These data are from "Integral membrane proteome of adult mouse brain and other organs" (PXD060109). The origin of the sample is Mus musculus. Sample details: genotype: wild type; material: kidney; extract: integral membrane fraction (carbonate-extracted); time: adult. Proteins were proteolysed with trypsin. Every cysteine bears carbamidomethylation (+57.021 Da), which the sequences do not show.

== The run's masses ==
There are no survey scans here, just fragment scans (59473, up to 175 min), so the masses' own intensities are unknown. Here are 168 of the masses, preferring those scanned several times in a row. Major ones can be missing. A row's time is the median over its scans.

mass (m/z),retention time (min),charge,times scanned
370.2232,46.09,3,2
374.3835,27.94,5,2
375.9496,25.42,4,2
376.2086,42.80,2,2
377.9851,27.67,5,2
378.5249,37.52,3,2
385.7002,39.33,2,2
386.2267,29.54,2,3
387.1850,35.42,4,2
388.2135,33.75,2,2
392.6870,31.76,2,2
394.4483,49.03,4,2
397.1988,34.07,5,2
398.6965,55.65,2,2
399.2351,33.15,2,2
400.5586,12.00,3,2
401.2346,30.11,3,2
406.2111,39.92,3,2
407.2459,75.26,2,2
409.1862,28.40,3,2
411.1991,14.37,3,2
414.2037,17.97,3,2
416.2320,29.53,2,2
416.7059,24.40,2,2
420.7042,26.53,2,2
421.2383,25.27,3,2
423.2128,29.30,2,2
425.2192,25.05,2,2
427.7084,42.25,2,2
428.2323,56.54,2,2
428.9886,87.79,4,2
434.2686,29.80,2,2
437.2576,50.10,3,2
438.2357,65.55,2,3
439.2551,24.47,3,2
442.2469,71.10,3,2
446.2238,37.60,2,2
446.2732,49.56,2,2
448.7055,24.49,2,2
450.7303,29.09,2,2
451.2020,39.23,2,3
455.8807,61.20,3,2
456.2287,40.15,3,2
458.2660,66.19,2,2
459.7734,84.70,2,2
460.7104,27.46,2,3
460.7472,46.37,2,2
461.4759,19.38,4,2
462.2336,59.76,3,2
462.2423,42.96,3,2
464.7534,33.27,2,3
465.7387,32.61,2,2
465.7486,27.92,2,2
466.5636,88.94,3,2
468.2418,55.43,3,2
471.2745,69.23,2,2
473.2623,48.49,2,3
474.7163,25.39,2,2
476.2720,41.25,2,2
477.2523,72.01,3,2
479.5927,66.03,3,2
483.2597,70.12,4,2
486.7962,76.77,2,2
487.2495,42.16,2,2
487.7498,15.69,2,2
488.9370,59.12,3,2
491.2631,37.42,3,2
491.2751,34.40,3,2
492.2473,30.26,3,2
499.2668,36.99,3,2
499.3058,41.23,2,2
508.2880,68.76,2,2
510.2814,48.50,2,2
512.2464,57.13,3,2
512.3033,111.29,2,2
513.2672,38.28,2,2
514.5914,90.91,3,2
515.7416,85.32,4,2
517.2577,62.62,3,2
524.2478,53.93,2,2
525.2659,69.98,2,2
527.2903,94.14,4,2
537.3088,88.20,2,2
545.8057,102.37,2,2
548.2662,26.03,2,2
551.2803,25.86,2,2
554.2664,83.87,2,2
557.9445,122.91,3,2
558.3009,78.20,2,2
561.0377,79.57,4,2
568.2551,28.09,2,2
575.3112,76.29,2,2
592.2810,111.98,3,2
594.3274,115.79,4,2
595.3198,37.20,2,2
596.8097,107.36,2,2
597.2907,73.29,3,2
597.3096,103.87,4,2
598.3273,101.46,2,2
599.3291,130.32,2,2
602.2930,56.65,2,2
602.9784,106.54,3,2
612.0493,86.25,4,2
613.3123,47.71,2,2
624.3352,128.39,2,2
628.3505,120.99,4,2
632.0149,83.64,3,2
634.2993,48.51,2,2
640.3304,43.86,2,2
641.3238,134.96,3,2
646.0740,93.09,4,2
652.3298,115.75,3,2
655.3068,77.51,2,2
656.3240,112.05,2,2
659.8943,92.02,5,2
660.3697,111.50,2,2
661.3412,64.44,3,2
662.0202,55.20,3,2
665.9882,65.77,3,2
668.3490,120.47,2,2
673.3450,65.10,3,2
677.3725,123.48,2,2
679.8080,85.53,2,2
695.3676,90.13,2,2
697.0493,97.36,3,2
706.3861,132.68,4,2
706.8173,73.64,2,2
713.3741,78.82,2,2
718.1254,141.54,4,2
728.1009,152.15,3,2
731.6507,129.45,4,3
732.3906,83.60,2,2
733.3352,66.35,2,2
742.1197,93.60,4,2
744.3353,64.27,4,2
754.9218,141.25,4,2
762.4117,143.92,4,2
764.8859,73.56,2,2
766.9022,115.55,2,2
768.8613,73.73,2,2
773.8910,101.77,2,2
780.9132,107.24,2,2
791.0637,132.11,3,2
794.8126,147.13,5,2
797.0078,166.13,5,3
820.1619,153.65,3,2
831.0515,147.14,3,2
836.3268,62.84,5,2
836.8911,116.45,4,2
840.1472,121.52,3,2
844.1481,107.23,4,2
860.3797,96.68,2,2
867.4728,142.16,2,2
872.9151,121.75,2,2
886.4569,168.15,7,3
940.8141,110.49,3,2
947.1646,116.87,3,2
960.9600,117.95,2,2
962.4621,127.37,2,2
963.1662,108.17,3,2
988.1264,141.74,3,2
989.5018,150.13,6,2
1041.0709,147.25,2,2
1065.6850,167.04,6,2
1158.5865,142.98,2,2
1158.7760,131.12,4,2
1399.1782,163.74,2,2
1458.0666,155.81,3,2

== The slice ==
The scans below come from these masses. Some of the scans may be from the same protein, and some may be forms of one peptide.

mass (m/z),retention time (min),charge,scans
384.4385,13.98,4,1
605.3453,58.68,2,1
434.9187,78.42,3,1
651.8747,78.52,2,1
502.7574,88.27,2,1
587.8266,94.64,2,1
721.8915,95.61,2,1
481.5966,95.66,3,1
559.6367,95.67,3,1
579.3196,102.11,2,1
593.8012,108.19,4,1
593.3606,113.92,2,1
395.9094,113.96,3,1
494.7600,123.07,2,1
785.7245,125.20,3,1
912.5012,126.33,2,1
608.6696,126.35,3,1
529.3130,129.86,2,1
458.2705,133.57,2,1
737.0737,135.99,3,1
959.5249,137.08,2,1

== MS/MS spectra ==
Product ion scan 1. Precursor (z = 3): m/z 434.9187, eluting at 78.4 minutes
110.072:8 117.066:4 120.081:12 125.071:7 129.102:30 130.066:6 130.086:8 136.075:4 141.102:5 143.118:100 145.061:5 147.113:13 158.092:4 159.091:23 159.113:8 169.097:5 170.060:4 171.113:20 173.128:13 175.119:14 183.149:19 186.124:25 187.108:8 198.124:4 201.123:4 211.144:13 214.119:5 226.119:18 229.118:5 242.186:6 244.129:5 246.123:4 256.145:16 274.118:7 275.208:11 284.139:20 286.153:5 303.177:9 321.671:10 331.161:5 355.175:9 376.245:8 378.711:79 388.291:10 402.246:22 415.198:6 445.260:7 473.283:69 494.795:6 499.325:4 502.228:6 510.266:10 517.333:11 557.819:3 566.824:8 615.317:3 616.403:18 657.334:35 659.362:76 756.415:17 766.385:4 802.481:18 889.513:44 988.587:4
Annotation: 129.10 (y1-H2O); 130.09 (y1-NH3); 143.12 (a2); 147.11 (y1); 159.09 (Imm-W); 171.11 (b2); 226.12 (internal VGS-H2O); 244.13 (internal VGS); 275.21 (y2); 331.16 (internal GSVS); 388.29 (y3); 415.20 (internal WVE); 445.26 (y7^2); 494.80 (y8^2); 499.33 (y4-H2O); 502.23 (internal SWVE); 517.33 (y4); 557.82 (y10-H2O^2); 566.82 (y10^2); 616.40 (y5); 802.48 (y6); 889.51 (y7); 988.59 (y8)
Putative peptide: AVGSVSWVELKK, confident
From: Chloride channel protein ClC-Kb (Clcnkb, Q9WUB6) (or a close relative)
Another precursor seems to contribute: LPWAVAGR, 2+, precursor 435.25. Ions: 175.12 (y1); 211.14 (b2); 303.18 (y3); 402.25 (y4); 473.28 (y5); 659.36 (y6); 756.42 (y7)

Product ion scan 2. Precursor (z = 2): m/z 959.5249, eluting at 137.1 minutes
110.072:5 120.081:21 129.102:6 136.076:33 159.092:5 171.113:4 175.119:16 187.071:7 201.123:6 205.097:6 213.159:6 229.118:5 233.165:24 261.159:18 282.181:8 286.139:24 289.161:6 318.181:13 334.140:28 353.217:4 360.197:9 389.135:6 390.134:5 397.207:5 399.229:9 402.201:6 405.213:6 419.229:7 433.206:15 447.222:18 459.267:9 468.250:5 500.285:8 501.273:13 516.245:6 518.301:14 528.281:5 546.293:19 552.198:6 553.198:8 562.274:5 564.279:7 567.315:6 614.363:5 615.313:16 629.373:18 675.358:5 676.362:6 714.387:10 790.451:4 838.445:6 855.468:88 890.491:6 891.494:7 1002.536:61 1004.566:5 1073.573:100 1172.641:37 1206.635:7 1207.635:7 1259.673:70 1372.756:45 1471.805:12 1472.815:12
Annotation: 120.08 (Imm-F); 171.11 (internal VA); 175.12 (y1); 187.07 (internal GE); 201.12 (internal LS); 205.10 (internal FG); 213.16 (internal VL); 229.12 (internal EV); 233.17 (a2); 261.16 (b2); 286.14 (internal GEV); 289.16 (y3); 318.18 (b3); 334.14 (internal FGE); 360.20 (y4); 397.21 (internal PEGI); 405.21 (internal SVAF); 419.23 (y9-H2O^2); 433.21 (internal FGEV); 447.22 (b4); 459.27 (y5); 528.28 (b5-H2O); 546.29 (b5); 567.32 (internal PEGIVA); 629.37 (y7); 838.45 (y9-NH3); 855.47 (y9); 1002.54 (y10); 1073.57 (y11); 1172.64 (y12); 1259.67 (y13); 1372.76 (y14)
Putative peptide: LFGEVLSVAFPEGIVAGGR, confident
From: Chloride channel protein ClC-Kb (Clcnkb, Q9WUB6)

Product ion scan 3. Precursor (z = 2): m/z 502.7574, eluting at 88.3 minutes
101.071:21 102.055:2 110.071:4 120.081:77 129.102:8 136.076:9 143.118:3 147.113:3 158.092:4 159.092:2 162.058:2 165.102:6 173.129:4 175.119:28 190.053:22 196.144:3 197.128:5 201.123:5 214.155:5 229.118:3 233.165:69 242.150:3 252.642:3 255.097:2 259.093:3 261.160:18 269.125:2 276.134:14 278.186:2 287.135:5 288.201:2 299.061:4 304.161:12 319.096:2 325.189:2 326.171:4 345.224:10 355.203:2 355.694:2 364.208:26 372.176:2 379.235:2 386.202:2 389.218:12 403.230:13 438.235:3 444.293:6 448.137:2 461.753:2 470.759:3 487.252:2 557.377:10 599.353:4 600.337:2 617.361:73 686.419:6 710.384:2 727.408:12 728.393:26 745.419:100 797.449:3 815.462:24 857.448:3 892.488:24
Annotation: 102.06 (Imm-E); 158.09 (y1-NH3); 162.06 (a1); 175.12 (y1); 190.05 (b1); 255.10 (b2-CH4SO); 288.20 (y2); 319.10 (b2); 345.22 (y3); 444.29 (y4); 448.14 (b3); 470.76 (precursor-CH4SO^2); 557.38 (y5); 686.42 (y6); 797.45 (y7-H2O); 815.46 (y7)
Putative peptide: (ac)-M(ox)EELVGLR, confident
From: Chloride channel protein ClC-Kb (Clcnkb, Q9WUB6) (or a close relative)
Another precursor seems to contribute: LFQLTVER, 2+, precursor 503.29. Ions: 261.16 (b2); 304.16 (y2); 389.22 (b3); 403.23 (y3); 617.36 (y5); 745.42 (y6); 892.49 (y7)

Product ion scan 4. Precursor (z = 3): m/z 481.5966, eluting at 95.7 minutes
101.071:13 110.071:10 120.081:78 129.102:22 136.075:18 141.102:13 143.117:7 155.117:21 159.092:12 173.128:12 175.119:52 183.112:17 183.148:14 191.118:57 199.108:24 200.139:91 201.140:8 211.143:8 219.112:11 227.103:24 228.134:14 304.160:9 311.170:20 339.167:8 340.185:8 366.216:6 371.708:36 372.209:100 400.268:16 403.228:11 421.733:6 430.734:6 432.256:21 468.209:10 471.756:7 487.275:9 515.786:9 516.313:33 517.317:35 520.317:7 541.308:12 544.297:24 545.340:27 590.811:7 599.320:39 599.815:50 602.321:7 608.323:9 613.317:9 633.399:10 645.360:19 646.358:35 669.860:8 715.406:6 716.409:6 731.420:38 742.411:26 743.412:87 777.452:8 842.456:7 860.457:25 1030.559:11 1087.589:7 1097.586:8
Annotation: 101.07 (Imm-Q); 159.09 (Imm-W); 175.12 (y1); 200.14 (a2); 228.13 (b2); 304.16 (y2); 339.17 (b3-NH3); 366.22 (y5^2); 421.73 (y6-H2O^2); 430.73 (y6^2); 432.26 (y3); 487.28 (y7^2); 515.79 (y8^2); 544.30 (y9^2); 545.34 (y4); 599.32 (y10-H2O^2); 599.82 (y10-NH3^2); 608.32 (y10^2); 731.42 (y5); 842.46 (y6-H2O); 860.46 (y6); 1030.56 (y8); 1087.59 (y9)
Putative peptide: NIQGGLEWLKER, confident
From: Chloride channel protein ClC-Kb (Clcnkb, Q9WUB6)
Another precursor seems to contribute: AFPELLDR, 2+, precursor 480.76. Ions: 219.11 (b2); 403.23 (y3); 516.31 (y4); 645.36 (y5); 742.41 (y6)

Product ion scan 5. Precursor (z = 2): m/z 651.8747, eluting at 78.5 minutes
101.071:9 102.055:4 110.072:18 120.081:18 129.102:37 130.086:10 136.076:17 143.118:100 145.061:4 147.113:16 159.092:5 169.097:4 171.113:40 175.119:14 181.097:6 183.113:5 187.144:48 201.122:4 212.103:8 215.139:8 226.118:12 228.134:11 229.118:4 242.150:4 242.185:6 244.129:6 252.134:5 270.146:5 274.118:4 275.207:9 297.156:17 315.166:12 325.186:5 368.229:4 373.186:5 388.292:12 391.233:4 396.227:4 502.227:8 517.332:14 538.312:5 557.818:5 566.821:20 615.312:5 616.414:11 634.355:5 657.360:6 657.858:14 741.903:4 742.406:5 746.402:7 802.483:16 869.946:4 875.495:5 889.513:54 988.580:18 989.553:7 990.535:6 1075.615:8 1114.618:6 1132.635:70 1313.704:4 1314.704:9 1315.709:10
The same neutral mass as scan 1, in a different charge state and at about the same time. The peaks in common include that scan's y1, y2, y3, y4, y6, y7, y8 and y10^2.
Annotation: 102.06 (Imm-E); 129.10 (y1-H2O); 130.09 (y1-NH3); 143.12 (a2); 145.06 (internal GS); 147.11 (y1); 159.09 (Imm-W); 171.11 (b2); 201.12 (internal VE-CO); 226.12 (internal VGS-H2O); 228.13 (b3); 229.12 (internal VE); 242.19 (internal LK); 244.13 (internal VGS); 274.12 (internal SW); 275.21 (y2); 297.16 (b4-H2O); 315.17 (b4); 373.19 (internal VSW); 388.29 (y3); 396.23 (b5-H2O); 502.23 (internal SWVE); 517.33 (y4); 538.31 (y9^2); 557.82 (y10-H2O^2); 566.82 (y10^2); 802.48 (y6); 889.51 (y7); 988.58 (y8); 1075.62 (y9); 1114.62 (y10-H2O); 1132.64 (y10)
Putative peptide: AVGSVSWVELKK, confident
From: Chloride channel protein ClC-Kb (Clcnkb, Q9WUB6) (or a close relative)

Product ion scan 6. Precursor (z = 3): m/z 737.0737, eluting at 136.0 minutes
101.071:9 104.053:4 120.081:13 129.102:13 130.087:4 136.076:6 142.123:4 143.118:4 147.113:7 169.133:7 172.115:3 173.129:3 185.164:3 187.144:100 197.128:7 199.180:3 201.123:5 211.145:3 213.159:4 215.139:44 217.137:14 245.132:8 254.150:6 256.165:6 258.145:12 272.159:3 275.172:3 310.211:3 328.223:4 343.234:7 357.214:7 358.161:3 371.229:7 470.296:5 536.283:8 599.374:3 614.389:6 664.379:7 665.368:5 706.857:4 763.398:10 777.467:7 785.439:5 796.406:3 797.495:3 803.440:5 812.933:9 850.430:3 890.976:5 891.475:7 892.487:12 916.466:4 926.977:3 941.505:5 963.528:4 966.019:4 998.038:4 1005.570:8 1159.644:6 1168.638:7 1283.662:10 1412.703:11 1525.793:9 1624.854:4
Annotation: 120.08 (Imm-F); 129.10 (y1-H2O); 130.09 (y1-NH3); 136.08 (Imm-Y); 147.11 (y1); 185.16 (internal VL-CO); 187.14 (a2); 197.13 (b2-H2O); 201.12 (y2-NH3); 213.16 (internal VL); 215.14 (b2); 254.15 (internal LTG-H2O); 256.17 (internal GVV); 258.15 (y3-NH3); 272.16 (internal LTG); 275.17 (y3); 310.21 (b3-H2O); 328.22 (b3); 357.21 (internal DIK); 358.16 (internal LED); 371.23 (internal LTGV); 470.30 (internal LDIK); 536.28 (y5); 664.38 (y6); 706.86 (y12^2); 763.40 (y13^2); 777.47 (y7); 812.93 (y14^2); 890.98 (y16^2); 891.48 (y16^2 13C); 892.49 (y8); 941.51 (y17^2); 998.04 (y18^2); 1005.57 (y9); 1168.64 (y10); 1283.66 (y11); 1412.70 (y12); 1525.79 (y13); 1624.85 (y14)
Putative peptide: TILTGVVLEDYLDIKNFGAK, confident
From: Chloride channel protein ClC-Kb (Clcnkb, Q9WUB6)

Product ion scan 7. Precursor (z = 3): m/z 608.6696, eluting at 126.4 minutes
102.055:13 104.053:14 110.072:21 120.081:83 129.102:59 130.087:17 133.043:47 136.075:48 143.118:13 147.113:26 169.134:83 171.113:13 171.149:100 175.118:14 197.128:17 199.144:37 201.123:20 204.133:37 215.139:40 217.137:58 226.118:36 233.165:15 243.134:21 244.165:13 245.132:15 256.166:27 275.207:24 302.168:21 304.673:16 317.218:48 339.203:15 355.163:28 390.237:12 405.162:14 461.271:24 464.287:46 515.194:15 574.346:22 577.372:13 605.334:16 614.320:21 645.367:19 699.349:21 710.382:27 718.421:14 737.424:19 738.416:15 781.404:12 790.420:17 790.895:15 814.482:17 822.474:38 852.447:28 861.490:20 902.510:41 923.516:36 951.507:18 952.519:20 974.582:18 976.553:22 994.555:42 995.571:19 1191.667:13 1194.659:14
Annotation: 120.08 (Imm-F); 129.10 (y1-H2O); 130.09 (y1-NH3); 133.04 (Imm-C(cam)); 147.11 (y1); 171.15 (a2); 199.14 (b2); 204.13 (y2); 256.17 (b3); 302.17 (internal STI); 317.22 (y3); 464.29 (y4); 577.37 (y5); 699.35 (b7-H2O); 822.47 (y8); 923.52 (y9); 976.55 (y10-H2O); 994.56 (y10); 1191.67 (y12-NH3)
Putative peptide: VVGLSCTLATGSTIFLGK, confident
From: Chloride channel protein ClC-Kb (Clcnkb, Q9WUB6) (or a close relative)
Another precursor seems to contribute: LMCPQEIVDYIADKK, 3+, precursor 608.31. Ions: 245.13 (b2); 275.21 (y2); 390.24 (y3); 405.16 (b3); 461.27 (y4); 737.42 (y6); 852.45 (y7)

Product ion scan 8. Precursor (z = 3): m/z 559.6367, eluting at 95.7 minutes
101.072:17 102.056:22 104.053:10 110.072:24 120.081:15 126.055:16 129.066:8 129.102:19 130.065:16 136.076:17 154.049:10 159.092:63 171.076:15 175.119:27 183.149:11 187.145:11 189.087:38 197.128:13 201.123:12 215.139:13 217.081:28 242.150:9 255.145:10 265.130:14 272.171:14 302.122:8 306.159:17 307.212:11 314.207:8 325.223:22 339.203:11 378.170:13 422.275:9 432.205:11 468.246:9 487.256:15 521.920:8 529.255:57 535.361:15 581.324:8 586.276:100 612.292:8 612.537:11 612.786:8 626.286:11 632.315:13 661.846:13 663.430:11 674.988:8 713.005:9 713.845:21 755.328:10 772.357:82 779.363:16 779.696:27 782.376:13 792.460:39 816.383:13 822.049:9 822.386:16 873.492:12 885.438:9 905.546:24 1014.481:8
Annotation: 101.07 (Imm-Q); 102.06 (Imm-E); 159.09 (Imm-W); 175.12 (y1); 197.13 (internal PV); 242.15 (internal LQ); 255.15 (y2-NH3); 265.13 (y4^2); 272.17 (y2); 307.21 (b3-H2O); 325.22 (b3); 339.20 (internal PLQ); 378.17 (y6-NH3^2); 422.28 (b4); 432.21 (y3); 468.25 (internal PLQE); 529.26 (y4); 535.36 (b5); 586.28 (y5); 755.33 (y6-NH3); 772.36 (y6); 792.46 (b7); 885.44 (y7); 905.55 (b8); 1014.48 (y8)
Putative peptide: KPVPLQELWGPCPR, confident
From: Chloride channel protein ClC-Kb (Clcnkb, Q9WUB6)

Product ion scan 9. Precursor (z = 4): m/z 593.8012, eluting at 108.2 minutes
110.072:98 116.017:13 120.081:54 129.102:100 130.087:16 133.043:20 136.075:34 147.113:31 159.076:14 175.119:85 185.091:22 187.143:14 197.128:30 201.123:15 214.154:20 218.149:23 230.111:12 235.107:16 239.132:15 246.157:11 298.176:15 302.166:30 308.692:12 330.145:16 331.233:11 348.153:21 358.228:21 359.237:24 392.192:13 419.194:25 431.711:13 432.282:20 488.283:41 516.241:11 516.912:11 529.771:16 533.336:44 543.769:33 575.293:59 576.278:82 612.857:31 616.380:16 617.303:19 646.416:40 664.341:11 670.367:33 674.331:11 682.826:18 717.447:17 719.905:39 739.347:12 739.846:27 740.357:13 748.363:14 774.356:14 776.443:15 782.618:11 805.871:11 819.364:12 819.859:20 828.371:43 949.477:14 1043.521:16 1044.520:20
Annotation: 110.07 (Imm-H); 120.08 (Imm-F); 129.10 (y1-H2O); 130.09 (y1-NH3); 133.04 (Imm-C(cam)); 147.11 (y1); 201.12 (y2-NH3); 214.15 (a2); 218.15 (y2); 331.23 (y3); 432.28 (y4); 533.34 (y5); 543.77 (b11-NH3^2); 617.30 (y17^3); 646.42 (y6); 682.83 (b13-NH3^2); 717.45 (y7); 739.35 (b14-H2O^2); 739.85 (b14-NH3^2); 748.36 (b14^2); 819.36 (b15-H2O^2); 819.86 (b15-NH3^2); 828.37 (b15^2); 949.48 (b10-NH3)
Putative peptide: QIGSHSVTVGHFMNCALTTLAK, fairly confident
From: Chloride channel protein ClC-Kb (Clcnkb, Q9WUB6)

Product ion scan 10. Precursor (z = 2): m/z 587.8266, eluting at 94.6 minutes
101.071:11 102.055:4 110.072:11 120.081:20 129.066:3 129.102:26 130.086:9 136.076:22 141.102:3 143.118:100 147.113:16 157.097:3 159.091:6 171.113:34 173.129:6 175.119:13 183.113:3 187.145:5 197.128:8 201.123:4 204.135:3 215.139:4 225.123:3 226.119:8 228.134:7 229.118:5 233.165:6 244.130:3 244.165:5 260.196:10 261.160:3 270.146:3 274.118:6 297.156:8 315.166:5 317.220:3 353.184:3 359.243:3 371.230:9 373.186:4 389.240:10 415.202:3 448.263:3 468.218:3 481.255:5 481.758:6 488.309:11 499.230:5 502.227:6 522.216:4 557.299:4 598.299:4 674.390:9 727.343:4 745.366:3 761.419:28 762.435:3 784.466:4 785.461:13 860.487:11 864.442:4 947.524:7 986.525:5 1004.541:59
Relative to scan 1, the neutral mass is about 128.10 Da lighter. Shared peaks include scan 1's b2 and y1. Moved by the same mass: that scan's y3 to 260.20 (y2 here), y4 to 389.24 (y3 here), y5 to 488.31 (y4 here), y6 to 674.39 (y5 here), y7 to 761.42 (y6 here).
Annotation: 102.06 (Imm-E); 129.10 (y1-H2O); 130.09 (y1-NH3); 143.12 (a2); 147.11 (y1); 157.10 (internal VG); 159.09 (Imm-W); 171.11 (b2); 201.12 (internal VE-CO); 226.12 (internal VGS-H2O); 228.13 (b3); 229.12 (internal VE); 244.13 (internal VGS); 260.20 (y2); 274.12 (internal SW); 297.16 (b4-H2O); 315.17 (b4); 371.23 (y3-H2O); 373.19 (internal VSW); 389.24 (y3); 488.31 (y4); 502.23 (internal SWVE); 674.39 (y5); 761.42 (y6); 860.49 (y7); 947.52 (y8); 986.53 (y9-H2O); 1004.54 (y9)
Putative peptide: AVGSVSWVELK, confident
From: Chloride channel protein ClC-Kb (Clcnkb, Q9WUB6) (or a close relative)

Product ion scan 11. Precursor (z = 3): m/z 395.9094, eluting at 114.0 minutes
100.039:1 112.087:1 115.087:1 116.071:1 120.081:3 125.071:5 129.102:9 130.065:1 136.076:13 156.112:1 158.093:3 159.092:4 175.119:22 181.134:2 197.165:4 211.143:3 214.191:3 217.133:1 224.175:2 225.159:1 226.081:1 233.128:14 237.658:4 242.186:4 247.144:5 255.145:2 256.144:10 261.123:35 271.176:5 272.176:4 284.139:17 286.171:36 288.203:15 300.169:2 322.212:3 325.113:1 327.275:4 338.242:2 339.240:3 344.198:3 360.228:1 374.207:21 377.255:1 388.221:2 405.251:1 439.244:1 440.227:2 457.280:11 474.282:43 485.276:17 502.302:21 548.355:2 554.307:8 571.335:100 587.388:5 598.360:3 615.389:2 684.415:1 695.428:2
Annotation: 112.09 (Imm-R-NH3); 136.08 (Imm-Y); 158.09 (y1-NH3); 159.09 (Imm-W); 175.12 (y1); 211.14 (internal LP); 214.19 (a2); 224.18 (b2-H2O); 225.16 (b2-NH3); 233.13 (internal PY-CO); 242.19 (b2); 256.14 (internal PW-CO); 261.12 (internal PY); 271.18 (y2-NH3); 272.18 (internal WI-CO); 284.14 (internal PW); 286.17 (y4^2); 288.20 (y2); 300.17 (internal WI); 322.21 (b3-NH3); 339.24 (b3); 374.21 (internal LPY); 474.28 (y3); 485.28 (b4-NH3); 502.30 (b4); 554.31 (y4-NH3); 571.34 (y4); 587.39 (a5); 598.36 (b5-NH3); 615.39 (b5); 684.42 (y5)
Putative peptide: KLPYLPWIR, confident
From: Chloride channel protein ClC-Kb (Clcnkb, Q9WUB6) (or a close relative)

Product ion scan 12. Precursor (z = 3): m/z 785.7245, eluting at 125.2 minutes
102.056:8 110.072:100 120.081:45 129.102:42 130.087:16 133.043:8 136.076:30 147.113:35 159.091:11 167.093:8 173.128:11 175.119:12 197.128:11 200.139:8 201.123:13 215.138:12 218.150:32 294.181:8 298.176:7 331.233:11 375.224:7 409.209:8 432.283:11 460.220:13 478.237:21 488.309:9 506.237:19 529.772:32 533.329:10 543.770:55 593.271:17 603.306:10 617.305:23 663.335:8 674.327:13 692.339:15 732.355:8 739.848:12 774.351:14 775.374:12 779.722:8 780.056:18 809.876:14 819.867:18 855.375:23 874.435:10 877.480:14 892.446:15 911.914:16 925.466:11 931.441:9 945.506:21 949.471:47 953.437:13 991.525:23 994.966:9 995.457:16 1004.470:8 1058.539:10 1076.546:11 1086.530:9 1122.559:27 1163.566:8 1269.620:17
Relative to scan 9, this peptide measures about 17.02 Da lighter. Recurring here: scan 9's y1, y2, y3, y4 and y5. Moved by the same mass, divided by the ion's charge: scan 9's b14^2 to 739.85, b15^2 to 819.87.
Annotation: 110.07 (Imm-H); 120.08 (Imm-F); 129.10 (y1-H2O); 130.09 (y1-NH3); 133.04 (Imm-C(cam)); 147.11 (y1); 197.13 (a2); 200.14 (y2-H2O); 201.12 (y2-NH3); 215.14 (internal LT); 218.15 (y2); 331.23 (y3); 432.28 (y4); 478.24 (a5); 506.24 (b5); 533.33 (y5); 543.77 (b11^2); 593.27 (b6); 617.31 (b12^2); 674.33 (b7-H2O); 692.34 (b7); 732.36 (y13^2); 739.85 (b14^2); 775.37 (b8-H2O); 779.72 (precursor-H2O^3); 780.06 (precursor-NH3^3); 819.87 (b15^2); 855.38 (b16^2); 874.44 (b9-H2O); 877.48 (y8); 892.45 (b9); 911.91 (b17^2); 925.47 (y17^2); 949.47 (b10); 953.44 (b18-H2O^2); 991.53 (y9); 1004.47 (b19-NH3^2); 1058.54 (a11); 1086.53 (b11); 1122.56 (y10); 1269.62 (y11)
Putative peptide: (pyro)-QIGSHSVTVGHFMNCALTTLAK, confident
From: Chloride channel protein ClC-Kb (Clcnkb, Q9WUB6)

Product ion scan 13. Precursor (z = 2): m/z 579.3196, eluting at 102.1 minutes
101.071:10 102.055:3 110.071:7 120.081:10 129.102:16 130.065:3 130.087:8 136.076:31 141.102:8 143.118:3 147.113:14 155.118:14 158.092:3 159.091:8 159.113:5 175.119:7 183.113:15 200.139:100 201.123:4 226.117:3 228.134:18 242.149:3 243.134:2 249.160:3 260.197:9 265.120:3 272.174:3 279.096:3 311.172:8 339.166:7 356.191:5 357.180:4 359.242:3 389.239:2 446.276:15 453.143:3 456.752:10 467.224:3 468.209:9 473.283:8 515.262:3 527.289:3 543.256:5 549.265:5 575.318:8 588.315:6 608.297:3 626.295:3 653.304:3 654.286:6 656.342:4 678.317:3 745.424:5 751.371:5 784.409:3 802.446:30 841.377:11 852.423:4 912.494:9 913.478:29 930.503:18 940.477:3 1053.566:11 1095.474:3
Relative to scan 4, this peptide measures about 285.14 Da lighter. The peaks in common include scan 4's b2. Moved by the same mass: scan 4's y3 to 147.11 (y1 here), y4 to 260.20 (y2 here), y5 to 446.28 (y3 here), y6 to 575.32 (y4 here), y8 to 745.42 (y6 here).
Annotation: 101.07 (Imm-Q); 102.06 (Imm-E); 129.10 (y1-H2O); 130.09 (y1-NH3); 147.11 (y1); 159.09 (Imm-W); 200.14 (a2); 228.13 (b2); 242.15 (internal IQ); 243.13 (internal LE); 260.20 (y2); 339.17 (b3-NH3); 356.19 (b3); 357.18 (internal GGLE); 446.28 (y3); 456.75 (y8-H2O^2); 575.32 (y4); 745.42 (y6); 802.45 (y7); 912.49 (y8-H2O); 913.48 (y8-NH3); 930.50 (y8)
Putative peptide: NIQGGLEWLK, confident
From: Chloride channel protein ClC-Kb (Clcnkb, Q9WUB6)

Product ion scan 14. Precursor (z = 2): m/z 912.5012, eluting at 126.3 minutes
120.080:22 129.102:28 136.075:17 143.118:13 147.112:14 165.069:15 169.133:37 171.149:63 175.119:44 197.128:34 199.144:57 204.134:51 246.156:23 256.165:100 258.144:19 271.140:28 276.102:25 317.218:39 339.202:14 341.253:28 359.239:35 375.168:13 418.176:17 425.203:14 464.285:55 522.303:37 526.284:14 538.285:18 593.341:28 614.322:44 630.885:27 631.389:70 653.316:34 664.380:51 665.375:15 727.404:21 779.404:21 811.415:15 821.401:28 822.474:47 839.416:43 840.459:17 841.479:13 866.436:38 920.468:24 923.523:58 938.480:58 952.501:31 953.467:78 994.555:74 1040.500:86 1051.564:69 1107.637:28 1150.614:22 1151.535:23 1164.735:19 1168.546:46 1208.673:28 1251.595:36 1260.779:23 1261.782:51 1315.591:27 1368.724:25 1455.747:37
Same neutral mass as scan 7, at another charge and at about the same time. Shared peaks include that scan's b3, y1, y2, y3, y4, y8, y9 and y10.
Annotation: 120.08 (Imm-F); 129.10 (y1-H2O); 147.11 (y1); 171.15 (a2); 199.14 (b2); 204.13 (y2); 256.17 (b3); 258.14 (internal GLS); 317.22 (y3); 375.17 (internal CTL); 418.18 (internal GLSC); 464.29 (y4); 822.47 (y8); 923.52 (y9); 994.56 (y10); 1107.64 (y11); 1208.67 (y12); 1368.72 (y13); 1455.75 (y14)
Putative peptide: VVGLSCTLATGSTIFLGK, confident
From: Chloride channel protein ClC-Kb (Clcnkb, Q9WUB6) (or a close relative)
Another precursor seems to contribute: VPPETIDSVIVGNVM(ox)QSSSDAAYLAR, 3+, precursor 912.46. Ions: 175.12 (y1); 197.13 (b2); 246.16 (y2); 359.24 (y3); 522.30 (y4); 593.34 (y5); 664.38 (y6); 779.40 (y7); 839.42 (b8); 866.44 (y8); 938.48 (b9); 953.47 (y9); 1040.50 (y10); 1051.56 (b10); 1315.59 (y12)

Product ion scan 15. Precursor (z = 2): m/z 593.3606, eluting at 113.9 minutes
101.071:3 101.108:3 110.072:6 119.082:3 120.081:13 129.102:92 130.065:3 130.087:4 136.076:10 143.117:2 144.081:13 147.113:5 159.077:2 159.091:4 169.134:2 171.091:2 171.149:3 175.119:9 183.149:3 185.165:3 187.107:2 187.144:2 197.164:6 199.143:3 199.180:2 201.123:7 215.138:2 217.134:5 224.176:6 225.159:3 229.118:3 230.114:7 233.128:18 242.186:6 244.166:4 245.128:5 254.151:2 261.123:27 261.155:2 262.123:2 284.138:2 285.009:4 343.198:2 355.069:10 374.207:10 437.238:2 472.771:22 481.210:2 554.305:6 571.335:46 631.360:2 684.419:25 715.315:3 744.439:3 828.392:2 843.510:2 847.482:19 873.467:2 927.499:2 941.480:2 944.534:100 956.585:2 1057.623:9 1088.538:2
The same neutral mass as scan 11, at another charge and at about the same time. Shared peaks include scan 11's b2, y1, y4 and y5.
Annotation: 101.11 (a1); 136.08 (Imm-Y); 159.09 (Imm-W); 175.12 (y1); 224.18 (b2-H2O); 225.16 (b2-NH3); 233.13 (internal PY-CO); 242.19 (b2); 261.12 (internal PY); 284.14 (internal PW); 374.21 (internal LPY); 472.77 (y7^2); 554.31 (y4-NH3); 571.34 (y4); 684.42 (y5); 847.48 (y6); 944.53 (y7); 1057.62 (y8)
Putative peptide: KLPYLPWIR, confident
From: Chloride channel protein ClC-Kb (Clcnkb, Q9WUB6) (or a close relative)

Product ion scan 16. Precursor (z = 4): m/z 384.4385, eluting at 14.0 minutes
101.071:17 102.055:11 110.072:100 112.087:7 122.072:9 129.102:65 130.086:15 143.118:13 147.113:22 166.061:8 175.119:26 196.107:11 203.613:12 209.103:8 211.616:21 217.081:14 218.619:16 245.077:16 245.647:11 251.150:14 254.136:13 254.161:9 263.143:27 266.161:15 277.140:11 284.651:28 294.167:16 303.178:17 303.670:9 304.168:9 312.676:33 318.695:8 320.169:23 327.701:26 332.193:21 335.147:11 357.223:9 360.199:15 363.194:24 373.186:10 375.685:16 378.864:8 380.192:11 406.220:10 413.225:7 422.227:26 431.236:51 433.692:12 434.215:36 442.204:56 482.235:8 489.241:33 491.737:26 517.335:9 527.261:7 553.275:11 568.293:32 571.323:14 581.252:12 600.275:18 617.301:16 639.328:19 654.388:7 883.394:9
Annotation: 101.07 (Imm-Q); 102.06 (Imm-E); 110.07 (Imm-H); 112.09 (Imm-R-NH3); 175.12 (y1); 266.16 (b2); 277.14 (b5^2); 284.65 (y4^2); 303.18 (y2); 320.17 (y5^2); 375.69 (y6-H2O^2); 413.23 (y3-H2O); 431.24 (y3); 433.69 (y7-NH3^2); 442.20 (y7^2); 482.24 (b4); 491.74 (y8^2); 527.26 (y9^2); 553.28 (b5); 568.29 (y4); 639.33 (y5); 883.39 (y7)
Putative peptide: HKSEAVDEAHQQR, confident
From: H-2 class I histocompatibility antigen, D-37 alpha chain (H2-T23, P06339)

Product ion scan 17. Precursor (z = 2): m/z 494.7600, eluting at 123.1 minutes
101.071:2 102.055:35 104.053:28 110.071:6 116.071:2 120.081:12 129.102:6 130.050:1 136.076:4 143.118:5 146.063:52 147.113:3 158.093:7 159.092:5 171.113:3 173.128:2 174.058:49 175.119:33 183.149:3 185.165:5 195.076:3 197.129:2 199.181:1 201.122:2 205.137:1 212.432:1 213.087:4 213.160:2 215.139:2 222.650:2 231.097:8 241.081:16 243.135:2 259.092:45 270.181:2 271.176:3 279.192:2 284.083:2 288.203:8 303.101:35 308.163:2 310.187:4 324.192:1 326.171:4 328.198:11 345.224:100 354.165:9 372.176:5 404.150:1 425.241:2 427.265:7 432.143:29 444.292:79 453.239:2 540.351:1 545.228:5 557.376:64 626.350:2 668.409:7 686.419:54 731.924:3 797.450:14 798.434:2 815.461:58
Relative to scan 3, this peptide measures about 15.99 Da lighter. Shared peaks include scan 3's y1, y2, y3, y4, y5, y6 and y7. Moved by the same mass: scan 3's b1 to 174.06, b2 to 303.10, b3 to 432.14.
Annotation: 102.06 (Imm-E); 104.05 (Imm-M); 143.12 (internal GL-CO); 146.06 (a1); 158.09 (y1-NH3); 171.11 (internal GL); 174.06 (b1); 175.12 (y1); 185.17 (internal LV-CO); 213.16 (internal LV); 215.14 (internal EL-CO); 222.65 (y4^2); 231.10 (internal EE-CO); 241.08 (internal EE-H2O); 243.14 (internal EL); 259.09 (internal EE); 270.18 (internal LVG); 271.18 (y2-NH3); 279.19 (y5^2); 288.20 (y2); 303.10 (b2); 328.20 (y3-NH3); 345.22 (y3); 354.17 (internal EEL-H2O); 372.18 (internal EEL); 404.15 (a3); 427.27 (y4-NH3); 432.14 (b3); 444.29 (y4); 540.35 (y5-NH3); 545.23 (b4); 557.38 (y5); 668.41 (y6-H2O); 686.42 (y6); 797.45 (y7-H2O); 798.43 (y7-NH3); 815.46 (y7)
Putative peptide: (ac)-MEELVGLR, confident
From: Chloride channel protein ClC-Kb (Clcnkb, Q9WUB6) (or a close relative)

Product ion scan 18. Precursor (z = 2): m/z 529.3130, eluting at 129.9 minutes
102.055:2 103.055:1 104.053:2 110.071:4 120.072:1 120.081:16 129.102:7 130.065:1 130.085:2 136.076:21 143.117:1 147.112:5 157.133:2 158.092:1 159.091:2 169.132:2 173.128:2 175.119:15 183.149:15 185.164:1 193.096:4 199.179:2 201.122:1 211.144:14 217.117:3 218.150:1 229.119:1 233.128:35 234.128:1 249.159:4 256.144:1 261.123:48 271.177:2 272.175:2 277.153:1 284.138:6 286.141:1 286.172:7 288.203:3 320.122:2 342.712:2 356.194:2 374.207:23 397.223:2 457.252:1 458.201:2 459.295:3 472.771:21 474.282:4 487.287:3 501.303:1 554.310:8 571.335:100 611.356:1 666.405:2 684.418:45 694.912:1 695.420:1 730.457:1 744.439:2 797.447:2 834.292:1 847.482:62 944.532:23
Compared with scan 11, this peptide measures about 128.09 Da lighter. Recurring here: scan 11's y1, y2, y3, y4, y4^2 and y5. Shifted by that mass: scan 11's b3 to 211.14 (b2 here), b4 to 374.21 (b3 here), b5 to 487.29 (b4 here).
Annotation: 136.08 (Imm-Y); 158.09 (y1-NH3); 159.09 (Imm-W); 175.12 (y1); 183.15 (a2); 211.14 (b2); 233.13 (internal PY-CO); 249.16 (internal YL-CO); 256.14 (internal PW-CO); 261.12 (internal PY); 271.18 (y2-NH3); 277.15 (internal YL); 284.14 (internal PW); 286.17 (y4^2); 288.20 (y2); 342.71 (y5^2); 356.19 (b3-H2O); 374.21 (b3); 397.22 (internal LPW); 457.25 (y3-NH3); 459.30 (a4); 472.77 (y7^2); 474.28 (y3); 487.29 (b4); 554.31 (y4-NH3); 571.34 (y4); 684.42 (y5); 847.48 (y6); 944.53 (y7)
Putative peptide: LPYLPWIR, confident
From: Chloride channel protein ClC-Kb (Clcnkb, Q9WUB6) (or a close relative)

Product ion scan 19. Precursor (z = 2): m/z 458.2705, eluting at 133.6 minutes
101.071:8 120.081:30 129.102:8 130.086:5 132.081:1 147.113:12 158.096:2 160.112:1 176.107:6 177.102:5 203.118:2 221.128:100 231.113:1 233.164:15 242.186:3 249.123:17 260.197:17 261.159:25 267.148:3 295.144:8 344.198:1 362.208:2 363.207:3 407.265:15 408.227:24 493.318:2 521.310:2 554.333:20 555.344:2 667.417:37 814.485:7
Annotation: 120.08 (Imm-F); 129.10 (y1-H2O); 130.09 (y1-NH3); 147.11 (y1); 221.13 (a2); 231.11 (b2-H2O); 233.16 (internal FL-CO); 242.19 (y2-H2O); 249.12 (b2); 260.20 (y2); 261.16 (internal FL); 267.15 (internal FF-CO); 295.14 (internal FF); 344.20 (b3-H2O); 362.21 (b3); 407.27 (y3); 408.23 (internal FLF); 521.31 (internal LFFL); 554.33 (y4); 667.42 (y5); 814.49 (y6)
Putative peptide: TFLFFLK, confident
From: Chloride channel protein ClC-Kb (Clcnkb, Q9WUB6)

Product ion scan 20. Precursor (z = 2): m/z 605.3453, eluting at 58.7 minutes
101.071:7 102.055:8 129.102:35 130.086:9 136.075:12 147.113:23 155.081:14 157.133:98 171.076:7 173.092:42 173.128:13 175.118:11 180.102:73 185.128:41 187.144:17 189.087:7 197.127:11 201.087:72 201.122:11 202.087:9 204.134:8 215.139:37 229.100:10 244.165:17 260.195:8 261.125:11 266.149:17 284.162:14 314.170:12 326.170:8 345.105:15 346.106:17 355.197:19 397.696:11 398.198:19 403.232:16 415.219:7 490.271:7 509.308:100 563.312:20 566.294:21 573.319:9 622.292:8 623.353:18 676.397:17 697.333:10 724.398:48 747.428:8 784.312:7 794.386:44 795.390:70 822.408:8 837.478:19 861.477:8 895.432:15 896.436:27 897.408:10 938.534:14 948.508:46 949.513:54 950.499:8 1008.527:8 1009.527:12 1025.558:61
Annotation: 129.10 (y1-H2O); 130.09 (y1-NH3); 147.11 (y1); 157.13 (a2); 185.13 (b2); 244.17 (y2); 266.15 (internal PPA); 355.20 (b4-H2O); 509.31 (y5); 623.35 (y6); 724.40 (y7); 837.48 (y8); 938.53 (y9); 948.51 (b10-H2O); 949.51 (b10-H2O 13C); 1008.53 (y10-NH3); 1025.56 (y10)
Putative peptide: AISTLTNPPAPK, confident
From: Chloride channel protein ClC-Kb (Clcnkb, Q9WUB6)
Another precursor seems to contribute: AEITPMYGAQK, 2+, precursor 604.80. Ions: 201.09 (b2); 314.17 (b3); 403.23 (y4); 415.22 (b4); 566.29 (y5); 697.33 (y6); 794.39 (y7); 895.43 (y8)

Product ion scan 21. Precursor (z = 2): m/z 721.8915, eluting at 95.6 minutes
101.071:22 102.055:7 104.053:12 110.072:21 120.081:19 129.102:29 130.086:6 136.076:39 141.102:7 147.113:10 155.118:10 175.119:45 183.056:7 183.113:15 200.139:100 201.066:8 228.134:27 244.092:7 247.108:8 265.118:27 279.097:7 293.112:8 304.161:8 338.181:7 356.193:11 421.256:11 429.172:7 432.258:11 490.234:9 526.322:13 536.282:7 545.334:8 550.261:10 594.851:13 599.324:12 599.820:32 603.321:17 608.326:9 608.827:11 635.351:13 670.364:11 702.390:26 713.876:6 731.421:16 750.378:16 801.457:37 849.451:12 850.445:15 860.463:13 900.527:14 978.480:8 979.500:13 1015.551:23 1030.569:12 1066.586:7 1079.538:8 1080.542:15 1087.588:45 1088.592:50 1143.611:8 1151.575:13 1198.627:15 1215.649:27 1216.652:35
The same neutral mass as scan 4, at another charge and at about the same time. Recurring here: scan 4's y1, y2, y3, y5, y6, y8, y9 and y10^2.
Annotation: 101.07 (Imm-Q); 102.06 (Imm-E); 175.12 (y1); 200.14 (a2); 228.13 (b2); 304.16 (y2); 338.18 (b3-H2O); 356.19 (b3); 432.26 (y3); 599.32 (y10-H2O^2); 599.82 (y10-NH3^2); 608.33 (y10^2); 608.83 (y10^2 13C); 731.42 (y5); 860.46 (y6); 1030.57 (y8); 1087.59 (y9); 1088.59 (y9 13C); 1198.63 (y10-NH3); 1215.65 (y10); 1216.65 (y10 13C)
Putative peptide: NIQGGLEWLKER, confident
From: Chloride channel protein ClC-Kb (Clcnkb, Q9WUB6)

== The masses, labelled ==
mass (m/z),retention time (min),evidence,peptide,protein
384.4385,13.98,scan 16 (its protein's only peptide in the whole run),HKSEAVDEAHQQR,H2-T23 (rests on one peptide)
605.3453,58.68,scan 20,AISTLTNPPAPK,Clcnkb
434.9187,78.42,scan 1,AVGSVSWVELKK,Clcnkb (or a close relative)
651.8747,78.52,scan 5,AVGSVSWVELKK,Clcnkb (or a close relative)
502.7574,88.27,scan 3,(ac)-M(ox)EELVGLR,Clcnkb (or a close relative)
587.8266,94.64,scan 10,AVGSVSWVELK,Clcnkb (or a close relative)
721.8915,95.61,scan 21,NIQGGLEWLKER,Clcnkb
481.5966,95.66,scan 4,NIQGGLEWLKER,Clcnkb
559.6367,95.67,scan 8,KPVPLQELWGPCPR,Clcnkb
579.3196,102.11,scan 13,NIQGGLEWLK,Clcnkb
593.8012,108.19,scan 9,QIGSHSVTVGHFMNCALTTLAK,Clcnkb
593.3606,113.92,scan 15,KLPYLPWIR,Clcnkb (or a close relative)
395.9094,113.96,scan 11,KLPYLPWIR,Clcnkb (or a close relative)
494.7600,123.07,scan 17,(ac)-MEELVGLR,Clcnkb (or a close relative)
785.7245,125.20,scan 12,(pyro)-QIGSHSVTVGHFMNCALTTLAK,Clcnkb
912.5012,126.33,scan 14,VVGLSCTLATGSTIFLGK,Clcnkb (or a close relative)
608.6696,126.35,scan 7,VVGLSCTLATGSTIFLGK,Clcnkb (or a close relative)
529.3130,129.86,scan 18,LPYLPWIR,Clcnkb (or a close relative)
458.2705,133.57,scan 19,TFLFFLK,Clcnkb
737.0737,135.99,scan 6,TILTGVVLEDYLDIKNFGAK,Clcnkb
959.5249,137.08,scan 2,LFGEVLSVAFPEGIVAGGR,Clcnkb

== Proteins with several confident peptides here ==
- Scans 1, 2, 3, 4, 5, 6, 7, 8, 9, 10, 11, 12, 13, 14, 15, 17, 18, 19, 20 and 21: 14 peptides of Chloride channel protein ClC-Kb (Clcnkb, Q9WUB6). These scans cover residues 1-8, 14-27, 31-42, 128-165, 305-311, 439-457, 528-536, 539-560 and 664-687 of its 687 residues. 6 of the peptides could also come from a close relative.